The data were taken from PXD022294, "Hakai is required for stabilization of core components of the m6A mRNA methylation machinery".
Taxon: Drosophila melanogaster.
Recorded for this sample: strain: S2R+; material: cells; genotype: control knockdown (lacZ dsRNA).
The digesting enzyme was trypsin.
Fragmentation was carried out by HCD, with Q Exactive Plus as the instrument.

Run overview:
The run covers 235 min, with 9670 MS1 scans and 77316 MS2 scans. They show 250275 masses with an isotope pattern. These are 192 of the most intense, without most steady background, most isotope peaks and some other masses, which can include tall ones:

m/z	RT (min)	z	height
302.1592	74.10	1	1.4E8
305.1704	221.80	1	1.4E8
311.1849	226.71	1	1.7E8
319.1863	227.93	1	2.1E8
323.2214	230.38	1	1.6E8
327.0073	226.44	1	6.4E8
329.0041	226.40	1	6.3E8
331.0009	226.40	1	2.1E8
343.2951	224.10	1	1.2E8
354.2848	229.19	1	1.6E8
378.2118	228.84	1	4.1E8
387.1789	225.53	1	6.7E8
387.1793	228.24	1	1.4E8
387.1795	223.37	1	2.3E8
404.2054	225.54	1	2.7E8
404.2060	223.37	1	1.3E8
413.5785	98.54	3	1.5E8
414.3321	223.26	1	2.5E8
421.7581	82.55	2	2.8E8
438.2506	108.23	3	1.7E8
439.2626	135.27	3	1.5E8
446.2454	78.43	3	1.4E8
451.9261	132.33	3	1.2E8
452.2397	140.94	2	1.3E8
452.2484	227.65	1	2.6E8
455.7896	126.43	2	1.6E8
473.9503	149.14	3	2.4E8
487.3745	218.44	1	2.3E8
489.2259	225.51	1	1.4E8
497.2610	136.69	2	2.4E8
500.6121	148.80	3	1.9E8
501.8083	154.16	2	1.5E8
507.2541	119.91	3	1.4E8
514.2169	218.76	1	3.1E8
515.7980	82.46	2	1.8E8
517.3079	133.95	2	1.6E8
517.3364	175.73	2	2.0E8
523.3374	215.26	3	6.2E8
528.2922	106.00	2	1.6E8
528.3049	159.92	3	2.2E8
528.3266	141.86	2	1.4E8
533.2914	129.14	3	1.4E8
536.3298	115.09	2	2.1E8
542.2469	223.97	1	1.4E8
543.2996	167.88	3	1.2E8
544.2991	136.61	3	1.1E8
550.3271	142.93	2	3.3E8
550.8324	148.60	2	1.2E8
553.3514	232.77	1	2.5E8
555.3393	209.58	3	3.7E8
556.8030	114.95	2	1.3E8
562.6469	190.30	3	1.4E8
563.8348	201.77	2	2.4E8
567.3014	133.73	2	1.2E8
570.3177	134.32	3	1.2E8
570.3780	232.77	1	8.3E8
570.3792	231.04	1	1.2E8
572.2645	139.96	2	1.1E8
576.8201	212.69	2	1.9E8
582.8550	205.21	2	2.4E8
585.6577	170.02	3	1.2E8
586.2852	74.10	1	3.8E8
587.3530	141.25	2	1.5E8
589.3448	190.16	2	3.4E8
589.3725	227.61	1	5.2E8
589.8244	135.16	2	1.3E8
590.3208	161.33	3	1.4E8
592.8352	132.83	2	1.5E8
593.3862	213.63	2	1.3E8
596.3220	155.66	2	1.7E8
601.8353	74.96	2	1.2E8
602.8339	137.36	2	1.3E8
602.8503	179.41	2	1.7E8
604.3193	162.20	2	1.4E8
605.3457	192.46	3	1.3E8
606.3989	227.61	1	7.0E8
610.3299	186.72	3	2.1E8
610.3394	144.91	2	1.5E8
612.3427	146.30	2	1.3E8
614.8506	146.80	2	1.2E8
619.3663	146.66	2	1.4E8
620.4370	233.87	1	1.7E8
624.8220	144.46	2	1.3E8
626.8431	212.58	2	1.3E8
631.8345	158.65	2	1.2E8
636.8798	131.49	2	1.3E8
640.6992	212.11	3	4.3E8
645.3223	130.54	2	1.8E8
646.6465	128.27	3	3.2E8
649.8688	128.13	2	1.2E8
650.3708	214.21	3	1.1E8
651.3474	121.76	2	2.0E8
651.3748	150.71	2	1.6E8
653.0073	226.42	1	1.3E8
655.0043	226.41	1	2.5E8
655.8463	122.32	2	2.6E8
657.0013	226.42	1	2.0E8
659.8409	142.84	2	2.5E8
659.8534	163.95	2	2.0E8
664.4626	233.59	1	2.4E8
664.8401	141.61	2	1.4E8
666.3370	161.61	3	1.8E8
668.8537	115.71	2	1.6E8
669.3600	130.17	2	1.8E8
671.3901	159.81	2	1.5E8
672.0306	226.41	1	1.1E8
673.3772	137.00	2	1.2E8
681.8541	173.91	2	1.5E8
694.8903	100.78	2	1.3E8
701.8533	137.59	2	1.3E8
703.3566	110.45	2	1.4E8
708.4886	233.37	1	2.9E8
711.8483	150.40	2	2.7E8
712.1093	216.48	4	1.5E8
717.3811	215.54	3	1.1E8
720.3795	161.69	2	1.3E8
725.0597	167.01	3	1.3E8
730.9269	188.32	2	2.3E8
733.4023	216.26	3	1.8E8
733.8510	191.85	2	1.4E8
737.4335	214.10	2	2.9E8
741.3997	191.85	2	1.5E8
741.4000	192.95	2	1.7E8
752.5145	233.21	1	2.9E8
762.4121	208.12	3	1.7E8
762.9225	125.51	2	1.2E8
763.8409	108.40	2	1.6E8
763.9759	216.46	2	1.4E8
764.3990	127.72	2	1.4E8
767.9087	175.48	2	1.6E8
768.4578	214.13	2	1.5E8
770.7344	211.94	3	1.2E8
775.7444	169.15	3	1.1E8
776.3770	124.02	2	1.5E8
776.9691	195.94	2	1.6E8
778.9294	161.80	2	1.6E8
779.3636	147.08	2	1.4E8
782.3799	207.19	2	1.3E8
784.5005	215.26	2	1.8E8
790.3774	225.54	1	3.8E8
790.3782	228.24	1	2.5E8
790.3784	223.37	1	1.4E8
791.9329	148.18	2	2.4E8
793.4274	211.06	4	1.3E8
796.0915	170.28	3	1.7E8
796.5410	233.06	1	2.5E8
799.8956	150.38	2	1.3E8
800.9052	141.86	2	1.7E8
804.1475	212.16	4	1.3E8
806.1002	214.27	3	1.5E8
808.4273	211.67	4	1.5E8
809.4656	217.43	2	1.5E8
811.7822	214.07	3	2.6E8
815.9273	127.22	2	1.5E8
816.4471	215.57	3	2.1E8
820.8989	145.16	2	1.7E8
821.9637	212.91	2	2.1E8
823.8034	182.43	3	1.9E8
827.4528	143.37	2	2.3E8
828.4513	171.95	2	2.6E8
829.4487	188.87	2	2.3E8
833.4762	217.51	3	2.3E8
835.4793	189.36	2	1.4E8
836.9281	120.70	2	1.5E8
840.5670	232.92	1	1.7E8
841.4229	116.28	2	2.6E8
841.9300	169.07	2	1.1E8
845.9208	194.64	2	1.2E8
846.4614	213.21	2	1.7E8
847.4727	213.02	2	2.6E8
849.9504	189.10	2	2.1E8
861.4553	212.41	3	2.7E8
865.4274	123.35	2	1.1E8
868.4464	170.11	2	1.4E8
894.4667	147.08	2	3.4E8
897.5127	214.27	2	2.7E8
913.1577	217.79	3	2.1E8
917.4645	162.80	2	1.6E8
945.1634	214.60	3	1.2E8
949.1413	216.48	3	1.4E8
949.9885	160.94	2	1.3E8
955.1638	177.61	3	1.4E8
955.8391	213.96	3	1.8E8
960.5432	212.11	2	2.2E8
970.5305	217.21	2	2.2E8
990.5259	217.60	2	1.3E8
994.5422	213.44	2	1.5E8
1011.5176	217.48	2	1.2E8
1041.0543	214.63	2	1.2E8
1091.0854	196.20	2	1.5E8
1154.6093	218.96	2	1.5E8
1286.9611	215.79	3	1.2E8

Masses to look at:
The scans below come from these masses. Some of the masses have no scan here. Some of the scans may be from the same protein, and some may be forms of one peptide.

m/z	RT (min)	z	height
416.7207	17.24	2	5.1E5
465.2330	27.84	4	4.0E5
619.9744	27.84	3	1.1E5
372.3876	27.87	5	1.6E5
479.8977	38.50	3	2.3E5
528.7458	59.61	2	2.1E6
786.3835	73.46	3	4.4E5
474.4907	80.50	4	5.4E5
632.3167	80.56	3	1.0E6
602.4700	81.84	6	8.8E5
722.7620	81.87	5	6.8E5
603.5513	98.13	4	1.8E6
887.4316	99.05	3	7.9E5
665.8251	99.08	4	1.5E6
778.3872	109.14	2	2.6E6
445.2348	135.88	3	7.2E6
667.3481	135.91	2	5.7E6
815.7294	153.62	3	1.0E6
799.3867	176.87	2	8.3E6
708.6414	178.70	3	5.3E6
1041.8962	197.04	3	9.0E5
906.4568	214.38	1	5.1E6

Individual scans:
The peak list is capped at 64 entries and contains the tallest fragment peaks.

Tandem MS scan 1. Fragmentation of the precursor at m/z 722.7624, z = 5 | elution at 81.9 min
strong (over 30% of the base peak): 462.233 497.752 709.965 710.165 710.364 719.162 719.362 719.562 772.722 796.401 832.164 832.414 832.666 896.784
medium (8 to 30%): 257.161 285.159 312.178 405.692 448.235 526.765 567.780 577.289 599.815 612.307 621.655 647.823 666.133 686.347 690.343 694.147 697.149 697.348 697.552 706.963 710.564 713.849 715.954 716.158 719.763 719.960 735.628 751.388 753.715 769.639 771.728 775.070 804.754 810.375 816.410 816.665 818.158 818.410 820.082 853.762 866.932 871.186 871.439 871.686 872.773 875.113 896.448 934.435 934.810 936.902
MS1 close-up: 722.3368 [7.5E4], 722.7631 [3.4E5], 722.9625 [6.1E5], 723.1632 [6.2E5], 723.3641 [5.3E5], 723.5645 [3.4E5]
Peak annotations: 312.178 [y2]; 934.435 [y7]; 753.715 [y21 3+]; 772.722 [y22 3+]; 796.401 [y23 3+]; 820.082 [y24 3+]; 853.762 [y25 3+]; 872.773 [y26 3+]; 896.448 [y27 3+]; 697.149 [y35 5+]; 285.159 [b4]; 810.375 [b9]; 405.692 [b9 2+]; 462.233 [b10 2+]; 497.752 [b11 2+]; 612.307 [b14 2+]; 647.823 [b15 2+]; 621.655 [b21 3+]; 567.780 [b13-H2O 2+]; 816.410 [b19-H2O 2+]; 257.161 [a4]; 709.965 [prec-CH4SO 5+]; 719.162 [prec-H2O 5+]; 719.362 [prec-NH3 5+]; 697.348 [y35 5+ isotope]; 697.552 [y35 5+ 2nd isotope]; 710.165 [prec-CH4SO 5+ isotope]; 710.364 [prec-CH4SO 5+ 2nd isotope]; 710.564 [prec-CH4SO 5+ 3rd isotope]; 719.562 [prec-NH3 5+ isotope]; 719.763 [prec-NH3 5+ 2nd isotope]; 719.960 [prec-NH3 5+ 3rd isotope]; 896.784 [y27 3+ isotope]
Putative IDs:
1) GAGVGGHHHLAGTAAGANIGRPGVGASVM(ox)VSYDKEHR, probability 90%
Source protein: Paired amphipathic helix protein Sin3a (Sin3A, A0A0B4K765)

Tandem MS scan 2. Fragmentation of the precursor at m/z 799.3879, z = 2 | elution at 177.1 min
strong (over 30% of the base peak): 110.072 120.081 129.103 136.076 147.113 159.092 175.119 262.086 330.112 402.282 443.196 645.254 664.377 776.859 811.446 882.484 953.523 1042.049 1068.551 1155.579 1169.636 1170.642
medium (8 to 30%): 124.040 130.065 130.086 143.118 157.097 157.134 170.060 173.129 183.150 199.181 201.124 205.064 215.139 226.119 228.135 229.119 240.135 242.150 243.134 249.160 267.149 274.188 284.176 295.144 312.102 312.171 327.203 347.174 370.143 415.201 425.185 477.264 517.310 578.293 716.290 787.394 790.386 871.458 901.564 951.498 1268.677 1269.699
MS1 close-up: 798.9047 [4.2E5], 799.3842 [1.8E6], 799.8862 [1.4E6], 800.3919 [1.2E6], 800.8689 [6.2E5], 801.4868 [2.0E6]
Peak annotations: 175.119 [y1]; 274.188 [y2]; 402.282 [y3]; 517.310 [y4]; 664.377 [y5]; 811.446 [y6]; 882.484 [y7]; 953.523 [y8]; 477.264 [y8 2+]; 1068.551 [y9]; 1155.579 [y10]; 578.293 [y10 2+]; 330.112 [b2]; 443.196 [b3]; 645.254 [b5]; 716.290 [b6]; 312.102 [b2-H2O]; 425.185 [b3-H2O]; 415.201 [a3]; 790.386 [prec-H2O 2+]; 173.129 [internal IS-CO]; 201.124 [internal IS]; 215.139 [internal TI]; 267.149 [internal FF-CO]; 295.144 [internal FF]; 120.081 [imm F]
Putative IDs:
1) C(nem)TISDAAFFDKVR, probability 99%
Source protein: Paired amphipathic helix protein Sin3a (Sin3A, A0A0B4K765)

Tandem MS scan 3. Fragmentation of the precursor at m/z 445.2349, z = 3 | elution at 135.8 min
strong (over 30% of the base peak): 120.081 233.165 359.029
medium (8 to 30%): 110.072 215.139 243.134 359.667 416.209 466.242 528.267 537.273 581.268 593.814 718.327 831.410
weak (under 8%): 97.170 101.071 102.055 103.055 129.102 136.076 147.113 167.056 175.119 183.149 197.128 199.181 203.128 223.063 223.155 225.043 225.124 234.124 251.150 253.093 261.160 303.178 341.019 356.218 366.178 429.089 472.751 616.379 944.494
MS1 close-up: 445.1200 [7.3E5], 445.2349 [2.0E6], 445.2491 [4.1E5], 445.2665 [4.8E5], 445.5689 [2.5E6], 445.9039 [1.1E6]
Peak annotations: 175.119 [y1]; 303.178 [y2]; 466.242 [y3]; 581.268 [y4]; 718.327 [y5]; 359.667 [y5 2+]; 831.410 [y6]; 416.209 [y6 2+]; 944.494 [y7]; 472.751 [y7 2+]; 537.273 [y8 2+]; 593.814 [y9 2+]; 261.160 [b2]; 528.267 [y8-H2O 2+]; 233.165 [a2]; 215.139 [internal LE-CO]; 223.155 [internal LH-CO]; 225.124 [internal LE-H2O]; 243.134 [internal LE]; 251.150 [internal LH]; 253.093 [internal HD]; 356.218 [internal LEI]; 366.178 [internal LHD]; 101.071 [imm Q]; 102.055 [imm E]; 110.072 [imm H]; 120.081 [imm F]; 136.076 [imm Y]
Putative IDs:
1) FLEILHDYQR, probability 99%
Source protein: Paired amphipathic helix protein Sin3a (Sin3A, A0A0B4K765)

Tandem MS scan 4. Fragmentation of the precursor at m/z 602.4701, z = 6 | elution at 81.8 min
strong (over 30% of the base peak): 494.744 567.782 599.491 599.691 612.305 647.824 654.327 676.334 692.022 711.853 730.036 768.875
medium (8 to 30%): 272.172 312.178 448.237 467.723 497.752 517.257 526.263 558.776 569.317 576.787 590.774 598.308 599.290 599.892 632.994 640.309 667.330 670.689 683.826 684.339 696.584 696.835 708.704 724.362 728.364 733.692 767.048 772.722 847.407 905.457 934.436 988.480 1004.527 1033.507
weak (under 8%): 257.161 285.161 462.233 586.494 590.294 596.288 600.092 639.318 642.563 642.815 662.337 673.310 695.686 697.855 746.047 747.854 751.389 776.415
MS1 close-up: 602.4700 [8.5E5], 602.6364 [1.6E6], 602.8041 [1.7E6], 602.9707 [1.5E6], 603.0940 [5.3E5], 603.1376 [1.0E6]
Same neutral mass as scan 1, in a different charge state and at about the same time. Recurring here: that scan's b10 2+, b11 2+, b14 2+, b15 2+, y2, y7 and y22 3+.
Peak annotations: 312.178 [y2]; 569.317 [y4]; 684.339 [y5]; 847.407 [y6]; 934.436 [y7]; 467.723 [y7 2+]; 1033.507 [y8]; 517.257 [y8 2+]; 590.774 [y9 2+]; 640.309 [y10 2+]; 683.826 [y11 2+]; 747.854 [y13 2+]; 654.327 [y18 3+]; 692.022 [y19 3+]; 730.036 [y20 3+]; 772.722 [y22 3+]; 673.310 [b8]; 462.233 [b10 2+]; 497.752 [b11 2+]; 526.263 [b12 2+]; 576.787 [b13 2+]; 612.305 [b14 2+]; 647.824 [b15 2+]; 676.334 [b16 2+]; 711.853 [b17 2+]; 768.875 [b18 2+]; 558.776 [y9-CH4SO 2+]; 905.457 [b10-H2O]; 567.782 [b13-H2O 2+]; 667.330 [b16-H2O 2+]
Putative IDs:
1) GAGVGGHHHLAGTAAGANIGRPGVGASVM(ox)VSYDKEHR, probability 99%
Source protein: Paired amphipathic helix protein Sin3a (Sin3A, A0A0B4K765)

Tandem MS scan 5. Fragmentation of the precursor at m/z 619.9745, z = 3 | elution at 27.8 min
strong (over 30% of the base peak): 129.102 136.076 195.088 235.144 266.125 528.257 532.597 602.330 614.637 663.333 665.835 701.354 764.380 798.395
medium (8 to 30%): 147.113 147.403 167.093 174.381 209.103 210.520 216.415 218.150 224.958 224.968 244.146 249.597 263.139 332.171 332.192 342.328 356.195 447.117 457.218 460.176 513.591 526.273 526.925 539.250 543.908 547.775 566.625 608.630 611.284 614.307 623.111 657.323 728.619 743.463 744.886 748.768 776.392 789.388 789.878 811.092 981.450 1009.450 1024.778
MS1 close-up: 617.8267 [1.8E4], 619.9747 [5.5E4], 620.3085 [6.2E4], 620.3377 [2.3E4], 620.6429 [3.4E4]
Peak annotations: 147.113 [y1]; 218.150 [y2]; 332.192 [y3]; 526.273 [y5]; 663.333 [y6]; 332.171 [y6 2+]; 764.380 [y7]; 665.835 [y12 2+]; 701.354 [y13 2+]; 513.591 [y14 3+]; 798.395 [y15 2+]; 532.597 [y15 3+]; 263.139 [b2]; 457.218 [b4]; 528.257 [b5]; 981.450 [b9]; 547.775 [b10 2+]; 129.102 [y1-H2O]; 657.323 [y12-NH3 2+]; 789.388 [y15-H2O 2+]; 789.878 [y15-NH3 2+]; 235.144 [a2]; 614.307 [prec-NH3 3+]; 167.093 [internal GH-CO]; 195.088 [internal GH]; 209.103 [internal HA]; 266.125 [internal GHA]; 356.195 [internal QNL]; 136.076 [imm Y]; 614.637 [prec-NH3 3+ isotope]
Putative IDs:
1) YVGHAPNQNLTHGHNAK, probability 99%
Source protein: Paired amphipathic helix protein Sin3a (Sin3A, A0A0B4K765)

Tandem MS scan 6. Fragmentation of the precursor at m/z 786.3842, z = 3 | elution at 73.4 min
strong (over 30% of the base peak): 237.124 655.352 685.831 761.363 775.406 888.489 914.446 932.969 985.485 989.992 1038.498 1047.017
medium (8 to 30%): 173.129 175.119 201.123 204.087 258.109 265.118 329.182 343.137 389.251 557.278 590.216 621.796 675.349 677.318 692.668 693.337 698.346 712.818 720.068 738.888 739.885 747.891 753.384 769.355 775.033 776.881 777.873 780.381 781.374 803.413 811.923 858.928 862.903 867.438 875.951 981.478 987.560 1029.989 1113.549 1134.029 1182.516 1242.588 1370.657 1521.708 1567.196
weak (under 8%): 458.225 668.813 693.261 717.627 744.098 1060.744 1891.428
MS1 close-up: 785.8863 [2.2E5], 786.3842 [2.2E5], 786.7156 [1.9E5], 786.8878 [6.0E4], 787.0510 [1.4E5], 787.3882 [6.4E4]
Peak annotations: 175.119 [y1]; 775.406 [y8]; 888.489 [y9]; 987.560 [y10]; 747.891 [y14 2+]; 811.923 [y15 2+]; 875.951 [y16 2+]; 932.969 [y17 2+]; 989.992 [y18 2+]; 1047.017 [y19 2+]; 698.346 [y19 3+]; 265.118 [b2]; 675.349 [y13-NH3 2+]; 738.888 [y14-H2O 2+]; 803.413 [y15-NH3 2+]; 867.438 [y16-NH3 2+]; 981.478 [y18-NH3 2+]; 1038.498 [y19-NH3 2+]; 590.216 [b5-NH3]; 237.124 [a2]; 780.381 [prec-H2O 3+]; 343.137 [internal NNN]
Putative IDs:
1) TYNNNQQQQNHVIGSGLNATR, probability 99%
Source protein: Paired amphipathic helix protein Sin3a (Sin3A, A0A0B4K765)

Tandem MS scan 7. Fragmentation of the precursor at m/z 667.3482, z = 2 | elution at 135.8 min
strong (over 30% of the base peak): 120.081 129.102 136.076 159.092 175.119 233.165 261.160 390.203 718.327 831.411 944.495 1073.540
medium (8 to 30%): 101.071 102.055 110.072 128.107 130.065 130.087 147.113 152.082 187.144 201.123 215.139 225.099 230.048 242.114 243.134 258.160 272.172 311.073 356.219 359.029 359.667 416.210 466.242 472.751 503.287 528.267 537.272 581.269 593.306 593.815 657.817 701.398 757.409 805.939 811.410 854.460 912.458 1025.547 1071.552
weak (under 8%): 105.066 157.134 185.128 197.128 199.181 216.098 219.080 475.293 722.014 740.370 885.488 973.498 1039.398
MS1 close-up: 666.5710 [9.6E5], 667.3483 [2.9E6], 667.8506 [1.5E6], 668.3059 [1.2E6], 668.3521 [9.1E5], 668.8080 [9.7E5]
Same neutral mass as scan 3, at another charge and at about the same time. Recurring here: that scan's y5, y5 2+, y6, y6 2+, y7, y7 2+, y8 2+ and y9 2+.
Peak annotations: 175.119 [y1]; 466.242 [y3]; 581.269 [y4]; 718.327 [y5]; 359.667 [y5 2+]; 831.411 [y6]; 416.210 [y6 2+]; 944.495 [y7]; 472.751 [y7 2+]; 1073.540 [y8]; 537.272 [y8 2+]; 593.815 [y9 2+]; 261.160 [b2]; 390.203 [b3]; 503.287 [b4]; 528.267 [y8-H2O 2+]; 233.165 [a2]; 475.293 [a4]; 215.139 [internal LE-CO]; 243.134 [internal LE]; 356.219 [internal LEI]; 101.071 [imm Q]; 102.055 [imm E]; 110.072 [imm H]; 120.081 [imm F]; 136.076 [imm Y]
Putative IDs:
1) FLEILHDYQR, probability 99%
Source protein: Paired amphipathic helix protein Sin3a (Sin3A, A0A0B4K765)

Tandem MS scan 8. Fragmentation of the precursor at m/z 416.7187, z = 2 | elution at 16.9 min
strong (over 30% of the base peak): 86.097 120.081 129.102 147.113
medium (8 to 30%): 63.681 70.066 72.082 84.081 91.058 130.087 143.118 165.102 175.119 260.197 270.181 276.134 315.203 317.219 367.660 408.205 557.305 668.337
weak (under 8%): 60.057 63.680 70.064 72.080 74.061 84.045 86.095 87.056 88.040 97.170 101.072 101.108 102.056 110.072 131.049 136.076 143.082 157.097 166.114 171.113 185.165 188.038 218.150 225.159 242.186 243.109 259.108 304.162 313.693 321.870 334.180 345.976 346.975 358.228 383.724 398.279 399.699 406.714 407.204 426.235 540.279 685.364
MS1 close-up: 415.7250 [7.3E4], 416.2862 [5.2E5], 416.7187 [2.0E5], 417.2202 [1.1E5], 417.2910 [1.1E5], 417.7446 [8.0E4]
Peak annotations: 147.113 [y1]; 218.150 [y2]; 315.203 [y3]; 557.305 [y5]; 685.364 [y6]; 276.134 [b2]; 129.102 [y1-H2O]; 130.087 [y1-NH3]; 426.235 [y4-NH3]; 540.279 [y5-NH3]; 668.337 [y6-NH3]; 259.108 [b2-NH3]; 408.205 [prec-NH3 2+]; 70.066 [imm P]; 84.045 [imm Q-NH3]; 84.081 [imm K-NH3]; 87.056 [imm N]; 101.072 [imm Q]; 101.108 [imm K]; 120.081 [imm F]
Putative IDs:
1) FQNQPAK, probability 99%
Source protein: Paired amphipathic helix protein Sin3a (Sin3A, A0A0B4K765)

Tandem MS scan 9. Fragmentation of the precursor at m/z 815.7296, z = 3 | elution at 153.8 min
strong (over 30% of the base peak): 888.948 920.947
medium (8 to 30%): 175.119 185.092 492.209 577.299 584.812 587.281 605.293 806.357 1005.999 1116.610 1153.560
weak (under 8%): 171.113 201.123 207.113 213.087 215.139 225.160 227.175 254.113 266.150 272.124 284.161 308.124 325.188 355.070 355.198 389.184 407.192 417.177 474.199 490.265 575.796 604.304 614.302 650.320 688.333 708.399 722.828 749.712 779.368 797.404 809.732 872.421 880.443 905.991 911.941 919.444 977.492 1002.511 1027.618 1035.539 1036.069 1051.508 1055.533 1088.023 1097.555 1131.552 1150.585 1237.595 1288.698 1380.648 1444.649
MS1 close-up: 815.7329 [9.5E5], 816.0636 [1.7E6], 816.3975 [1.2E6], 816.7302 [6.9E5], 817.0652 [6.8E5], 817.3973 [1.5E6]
Peak annotations: 175.119 [y1]; 490.265 [y4]; 604.304 [y5]; 806.357 [y7]; 919.444 [y8]; 1153.560 [y10]; 1444.649 [y13]; 722.828 [y13 2+]; 779.368 [y14 2+]; 872.421 [y16 2+]; 920.947 [y17 2+]; 977.492 [y18 2+]; 1005.999 [y19 2+]; 185.092 [b2]; 272.124 [b3]; 492.209 [b5]; 605.293 [b6]; 1380.648 [y13-CH4SO]; 888.948 [y17-CH4SO 2+]; 911.941 [y17-H2O 2+]; 254.113 [b3-H2O]; 417.177 [b4-H2O]; 474.199 [b5-H2O]; 587.281 [b6-H2O]; 577.299 [a6]; 809.732 [prec-H2O 3+]; 171.113 [internal GI]; 201.123 [internal IS]; 266.150 [internal PSV-H2O]; 284.161 [internal PSV]; 308.124 [internal SYG]; 355.198 [internal GIPS]
Putative IDs:
1) SPSYGIPSVIGSM(ox)PHISDNSLDR, probability 99%
Source protein: Paired amphipathic helix protein Sin3a (Sin3A, A0A0B4K765)

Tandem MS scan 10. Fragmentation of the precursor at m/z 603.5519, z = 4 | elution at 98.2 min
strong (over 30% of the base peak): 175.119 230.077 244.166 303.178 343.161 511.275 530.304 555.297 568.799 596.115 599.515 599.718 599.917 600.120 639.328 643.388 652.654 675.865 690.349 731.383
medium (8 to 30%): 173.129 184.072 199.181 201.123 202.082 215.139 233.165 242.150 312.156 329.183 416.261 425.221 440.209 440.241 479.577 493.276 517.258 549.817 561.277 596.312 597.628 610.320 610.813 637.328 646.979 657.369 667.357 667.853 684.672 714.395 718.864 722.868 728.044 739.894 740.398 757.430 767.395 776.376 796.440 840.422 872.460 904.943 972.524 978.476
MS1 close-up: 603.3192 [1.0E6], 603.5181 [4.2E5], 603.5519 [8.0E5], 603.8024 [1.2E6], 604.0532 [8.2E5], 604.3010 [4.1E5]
Peak annotations: 175.119 [y1]; 303.178 [y2]; 440.241 [y3]; 511.275 [y4]; 639.328 [y5]; 767.395 [y6]; 568.799 [y10 2+]; 637.328 [y11 2+]; 425.221 [y11 3+]; 718.864 [y12 2+]; 479.577 [y12 3+]; 776.376 [y13 2+]; 840.422 [y14 2+]; 904.943 [y15 2+]; 978.476 [y16 2+]; 652.654 [y16 3+]; 690.349 [y17 3+]; 728.044 [y18 3+]; 230.077 [b2]; 343.161 [b3]; 202.082 [a2]; 242.150 [internal AGL]
Putative IDs:
1) NDILFEKDYHAGLQQQAHQR, probability 99%
Source protein: Paired amphipathic helix protein Sin3a (Sin3A, A0A0B4K765)

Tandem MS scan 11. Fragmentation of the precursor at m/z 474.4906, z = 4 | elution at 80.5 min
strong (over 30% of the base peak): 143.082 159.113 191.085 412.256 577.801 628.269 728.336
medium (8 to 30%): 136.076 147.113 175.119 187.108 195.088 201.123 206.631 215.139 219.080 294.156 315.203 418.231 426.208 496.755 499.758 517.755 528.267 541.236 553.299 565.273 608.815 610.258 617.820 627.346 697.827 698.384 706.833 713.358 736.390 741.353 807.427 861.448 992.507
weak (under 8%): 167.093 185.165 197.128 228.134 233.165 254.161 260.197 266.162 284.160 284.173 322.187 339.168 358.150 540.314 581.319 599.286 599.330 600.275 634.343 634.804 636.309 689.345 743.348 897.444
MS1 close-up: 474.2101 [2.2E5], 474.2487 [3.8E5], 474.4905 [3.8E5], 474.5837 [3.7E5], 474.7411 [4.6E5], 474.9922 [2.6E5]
Peak annotations: 147.113 [y1]; 315.203 [y3]; 412.256 [y4]; 206.631 [y4 2+]; 540.314 [y6]; 627.346 [y7]; 698.384 [y8]; 861.448 [y9]; 499.758 [y10 2+]; 528.267 [y11 2+]; 577.801 [y12 2+]; 634.343 [y13 2+]; 254.161 [b2]; 426.208 [b4]; 541.236 [b5]; 628.269 [b6]; 741.353 [b7]; 897.444 [b9]; 517.755 [b10 2+]; 599.286 [b11 2+]; 634.804 [b12 2+]; 706.833 [b14 2+]; 201.123 [y2-NH3]; 294.156 [b3-NH3]; 610.258 [b6-H2O]; 697.827 [b14-H2O 2+]; 600.275 [a6]; 713.358 [a7]; 167.093 [internal GH-CO]; 195.088 [internal GH]; 358.150 [internal GHY]; 136.076 [imm Y]
Putative IDs:
1) RPGDDSLVGHYASGAPPAK, probability 99%
Source protein: Paired amphipathic helix protein Sin3a (Sin3A, A0A0B4K765)

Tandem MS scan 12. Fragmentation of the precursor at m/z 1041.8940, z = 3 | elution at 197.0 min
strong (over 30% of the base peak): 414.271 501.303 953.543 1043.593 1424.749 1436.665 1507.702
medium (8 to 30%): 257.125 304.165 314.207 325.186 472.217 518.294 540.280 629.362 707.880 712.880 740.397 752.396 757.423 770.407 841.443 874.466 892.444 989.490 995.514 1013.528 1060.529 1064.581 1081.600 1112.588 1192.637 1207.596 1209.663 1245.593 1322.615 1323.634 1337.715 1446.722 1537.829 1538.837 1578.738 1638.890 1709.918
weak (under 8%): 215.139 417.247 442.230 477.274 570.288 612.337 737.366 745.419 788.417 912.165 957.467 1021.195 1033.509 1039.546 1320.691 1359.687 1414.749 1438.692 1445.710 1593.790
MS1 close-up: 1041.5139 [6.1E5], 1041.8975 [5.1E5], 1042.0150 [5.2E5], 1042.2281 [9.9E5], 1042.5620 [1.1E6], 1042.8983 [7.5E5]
Peak annotations: 414.271 [y4]; 501.303 [y5]; 629.362 [y6]; 757.423 [y7]; 953.543 [y9]; 477.274 [y9 2+]; 1081.600 [y10]; 1209.663 [y11]; 1337.715 [y12]; 1424.749 [y13]; 712.880 [y13 2+]; 1537.829 [y14]; 1638.890 [y15]; 1709.918 [y16]; 215.139 [b2]; 788.417 [b8]; 1414.749 [b15]; 612.337 [y6-NH3]; 740.397 [y7-NH3]; 1064.581 [y10-NH3]; 1192.637 [y11-NH3]; 1320.691 [y12-NH3]; 442.230 [b5-H2O]; 570.288 [b6-H2O]; 770.407 [b8-H2O]; 841.443 [b9-H2O]; 1013.528 [b11-H2O]; 1112.588 [b12-H2O]; 257.125 [internal QQ]; 325.186 [internal QPV]; 472.217 [internal SQQQ]; 540.280 [internal PVQQS]; 1538.837 [y14 isotope]
Putative IDs:
1) TISGTQTVATAVGNLATISQQQPVQQSPLGK, probability 90%
Source protein: Paired amphipathic helix protein Sin3a (Sin3A, A0A0B4K765)

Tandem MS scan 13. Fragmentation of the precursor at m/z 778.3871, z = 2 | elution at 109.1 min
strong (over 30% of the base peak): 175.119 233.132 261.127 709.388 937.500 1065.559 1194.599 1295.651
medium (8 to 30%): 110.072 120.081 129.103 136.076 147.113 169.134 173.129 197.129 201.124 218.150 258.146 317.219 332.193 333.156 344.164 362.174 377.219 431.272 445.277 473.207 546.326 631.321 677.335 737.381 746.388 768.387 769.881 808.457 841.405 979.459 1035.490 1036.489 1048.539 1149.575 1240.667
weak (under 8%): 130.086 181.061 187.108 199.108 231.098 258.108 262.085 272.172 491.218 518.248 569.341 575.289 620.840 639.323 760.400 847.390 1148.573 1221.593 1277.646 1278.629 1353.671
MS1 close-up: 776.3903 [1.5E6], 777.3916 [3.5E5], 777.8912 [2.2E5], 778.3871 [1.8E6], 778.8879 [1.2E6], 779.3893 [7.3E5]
Peak annotations: 147.113 [y1]; 218.150 [y2]; 317.219 [y3]; 445.277 [y4]; 546.326 [y5]; 709.388 [y6]; 808.457 [y7]; 937.500 [y8]; 1065.559 [y9]; 1194.599 [y10]; 1295.651 [y11]; 261.127 [b2]; 362.174 [b3]; 491.218 [b4]; 847.390 [b7]; 129.103 [y1-H2O]; 130.086 [y1-NH3]; 201.124 [y2-NH3]; 1048.539 [y9-NH3]; 1277.646 [y11-H2O]; 1278.629 [y11-NH3]; 639.323 [y11-H2O 2+]; 197.129 [b2-CH4SO]; 344.164 [b3-H2O]; 473.207 [b4-H2O]; 233.132 [a2]; 746.388 [prec-CH4SO 2+]; 769.881 [prec-NH3 2+]; 231.098 [internal TE]; 258.108 [internal EQ]; 136.076 [imm Y]
Putative IDs:
1) M(ox)LTEQEVYTQVAK, probability 99%
Source protein: Paired amphipathic helix protein Sin3a (Sin3A, A0A0B4K765)

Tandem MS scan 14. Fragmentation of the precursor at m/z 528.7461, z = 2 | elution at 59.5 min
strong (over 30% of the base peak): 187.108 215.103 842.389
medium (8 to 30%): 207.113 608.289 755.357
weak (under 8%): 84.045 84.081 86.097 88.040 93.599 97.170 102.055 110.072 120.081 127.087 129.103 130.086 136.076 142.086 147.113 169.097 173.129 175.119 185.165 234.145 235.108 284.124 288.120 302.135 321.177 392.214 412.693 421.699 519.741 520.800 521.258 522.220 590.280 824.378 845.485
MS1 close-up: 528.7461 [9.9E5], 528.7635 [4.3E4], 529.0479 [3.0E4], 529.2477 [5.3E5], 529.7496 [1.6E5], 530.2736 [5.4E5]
Peak annotations: 147.113 [y1]; 234.145 [y2]; 321.177 [y3]; 392.214 [y4]; 521.258 [y5]; 608.289 [y6]; 755.357 [y7]; 842.389 [y8]; 421.699 [y8 2+]; 215.103 [b2]; 302.135 [b3]; 129.103 [y1-H2O]; 130.086 [y1-NH3]; 590.280 [y6-H2O]; 824.378 [y8-H2O]; 412.693 [y8-H2O 2+]; 284.124 [b3-H2O]; 88.040 [a1]; 187.108 [a2]; 519.741 [prec-H2O 2+]; 207.113 [internal SF-CO]; 235.108 [internal SF]; 288.120 [internal SEA]; 84.045 [imm E-H2O]; 84.081 [imm K-NH3]; 102.055 [imm E]; 120.081 [imm F]
Putative IDs:
1) DVSFSEASSK, probability 99%
Source protein: Paired amphipathic helix protein Sin3a (Sin3A, A0A0B4K765)

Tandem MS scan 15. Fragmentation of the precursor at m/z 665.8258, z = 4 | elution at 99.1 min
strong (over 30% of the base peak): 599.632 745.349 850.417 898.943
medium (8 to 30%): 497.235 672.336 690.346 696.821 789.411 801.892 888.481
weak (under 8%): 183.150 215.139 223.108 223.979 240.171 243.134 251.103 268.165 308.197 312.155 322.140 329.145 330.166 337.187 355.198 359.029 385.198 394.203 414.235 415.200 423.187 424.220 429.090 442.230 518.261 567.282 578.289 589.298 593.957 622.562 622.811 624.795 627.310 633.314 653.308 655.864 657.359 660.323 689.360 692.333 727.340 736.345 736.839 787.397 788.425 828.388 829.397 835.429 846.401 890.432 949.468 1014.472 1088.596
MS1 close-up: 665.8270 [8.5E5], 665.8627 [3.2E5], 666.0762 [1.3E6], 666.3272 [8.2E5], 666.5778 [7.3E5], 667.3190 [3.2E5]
Peak annotations: 578.289 [y6]; 829.397 [y8]; 415.200 [y8 2+]; 1014.472 [y10]; 624.795 [y12 2+]; 653.308 [y13 2+]; 696.821 [y14 2+]; 745.349 [y15 2+]; 497.235 [y15 3+]; 801.892 [y16 2+]; 850.417 [y17 2+]; 567.282 [y17 3+]; 898.943 [y18 2+]; 599.632 [y18 3+]; 949.468 [y19 2+]; 633.314 [y19 3+]; 329.145 [b4]; 442.230 [b5]; 736.345 [y15-H2O 2+]; 736.839 [y15-NH3 2+]; 890.432 [y18-NH3 2+]; 424.220 [b5-H2O]; 846.401 [b9-H2O]; 414.235 [a5]; 223.108 [internal SY-CO]; 251.103 [internal SY]; 268.165 [internal PGI]; 308.197 [internal PPL]; 322.140 [internal SYA]; 355.198 [internal SPGI]; 423.187 [internal SYAT]; 518.261 [internal PGISY]; 589.298 [internal PGISYA]
Putative IDs:
1) SSPGISYATPPLPSGPHGQHNSGSATR, probability 99%
Source protein: Paired amphipathic helix protein Sin3a (Sin3A, A0A0B4K765)

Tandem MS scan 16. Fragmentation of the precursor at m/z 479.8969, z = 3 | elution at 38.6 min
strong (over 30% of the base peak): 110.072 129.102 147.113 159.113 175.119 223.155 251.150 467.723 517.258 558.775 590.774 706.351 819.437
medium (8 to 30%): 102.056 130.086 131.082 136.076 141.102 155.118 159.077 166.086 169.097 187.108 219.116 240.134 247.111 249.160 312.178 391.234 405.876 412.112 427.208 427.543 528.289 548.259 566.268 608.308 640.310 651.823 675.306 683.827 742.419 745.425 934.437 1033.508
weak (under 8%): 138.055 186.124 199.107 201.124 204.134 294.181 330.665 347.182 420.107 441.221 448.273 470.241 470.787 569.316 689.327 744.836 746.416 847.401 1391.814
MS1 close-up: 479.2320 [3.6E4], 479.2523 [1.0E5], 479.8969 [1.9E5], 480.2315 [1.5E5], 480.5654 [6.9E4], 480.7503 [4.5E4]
Compared with scan 4, the neutral mass is about 2172.11 Da lighter. The peaks in common include that scan's y6, y7, y7 2+, y8, y8 2+, y9 2+, y10 2+ and y11 2+.
Peak annotations: 175.119 [y1]; 312.178 [y2]; 441.221 [y3]; 569.316 [y4]; 847.401 [y6]; 934.437 [y7]; 467.723 [y7 2+]; 1033.508 [y8]; 517.258 [y8 2+]; 590.774 [y9 2+]; 640.310 [y10 2+]; 427.208 [y10 3+]; 683.827 [y11 2+]; 159.077 [b2]; 558.775 [y9-CH4SO 2+]; 608.308 [y10-CH4SO 2+]; 651.823 [y11-CH4SO 2+]; 675.306 [y11-NH3 2+]; 240.134 [b3-H2O]; 131.082 [a2]; 159.113 [internal SV-CO]; 169.097 [internal SV-H2O]; 187.108 [internal SV]; 219.116 [internal VM(ox)-CO]; 247.111 [internal VM(ox)]; 102.056 [imm E]; 110.072 [imm H]; 136.076 [imm Y]; 427.543 [y10 3+ isotope]
Putative IDs:
1) ASVM(ox)VSYDKEHR, probability 99%
Source protein: Paired amphipathic helix protein Sin3a (Sin3A, A0A0B4K765)

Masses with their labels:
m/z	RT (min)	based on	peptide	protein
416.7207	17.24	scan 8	FQNQPAK	Sin3A
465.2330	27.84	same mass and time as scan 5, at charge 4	YVGHAPNQNLTHGHNAK	Sin3A
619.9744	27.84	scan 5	YVGHAPNQNLTHGHNAK	Sin3A
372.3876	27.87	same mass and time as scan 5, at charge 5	YVGHAPNQNLTHGHNAK	Sin3A
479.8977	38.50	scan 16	ASVM(ox)VSYDKEHR	Sin3A
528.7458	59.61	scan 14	DVSFSEASSK	Sin3A
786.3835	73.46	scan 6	TYNNNQQQQNHVIGSGLNATR	Sin3A
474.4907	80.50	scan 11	RPGDDSLVGHYASGAPPAK	Sin3A
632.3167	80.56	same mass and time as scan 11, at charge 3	RPGDDSLVGHYASGAPPAK	Sin3A
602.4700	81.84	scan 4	GAGVGGHHHLAGTAAGANIGRPGVGASVM(ox)VSYDKEHR	Sin3A
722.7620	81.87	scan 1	GAGVGGHHHLAGTAAGANIGRPGVGASVM(ox)VSYDKEHR	Sin3A
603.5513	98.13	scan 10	NDILFEKDYHAGLQQQAHQR	Sin3A
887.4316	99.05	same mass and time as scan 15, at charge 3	SSPGISYATPPLPSGPHGQHNSGSATR	Sin3A
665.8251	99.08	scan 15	SSPGISYATPPLPSGPHGQHNSGSATR	Sin3A
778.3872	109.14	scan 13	M(ox)LTEQEVYTQVAK	Sin3A
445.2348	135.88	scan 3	FLEILHDYQR	Sin3A
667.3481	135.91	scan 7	FLEILHDYQR	Sin3A
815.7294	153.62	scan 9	SPSYGIPSVIGSM(ox)PHISDNSLDR	Sin3A
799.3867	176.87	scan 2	C(nem)TISDAAFFDKVR	Sin3A
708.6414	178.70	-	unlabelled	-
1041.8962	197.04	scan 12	TISGTQTVATAVGNLATISQQQPVQQSPLGK	Sin3A
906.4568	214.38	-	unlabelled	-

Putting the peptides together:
- Scans 1, 2, 3, 4, 5, 6, 7, 8, 9, 10, 11, 12, 13, 14, 15 and 16: 14 peptides of Paired amphipathic helix protein Sin3a (Sin3A, A0A0B4K765). These scans cover residues 208-238, 583-589, 593-602, 617-629, 728-805, 813-829, 831-899 and 907-929 of its 2066 residues.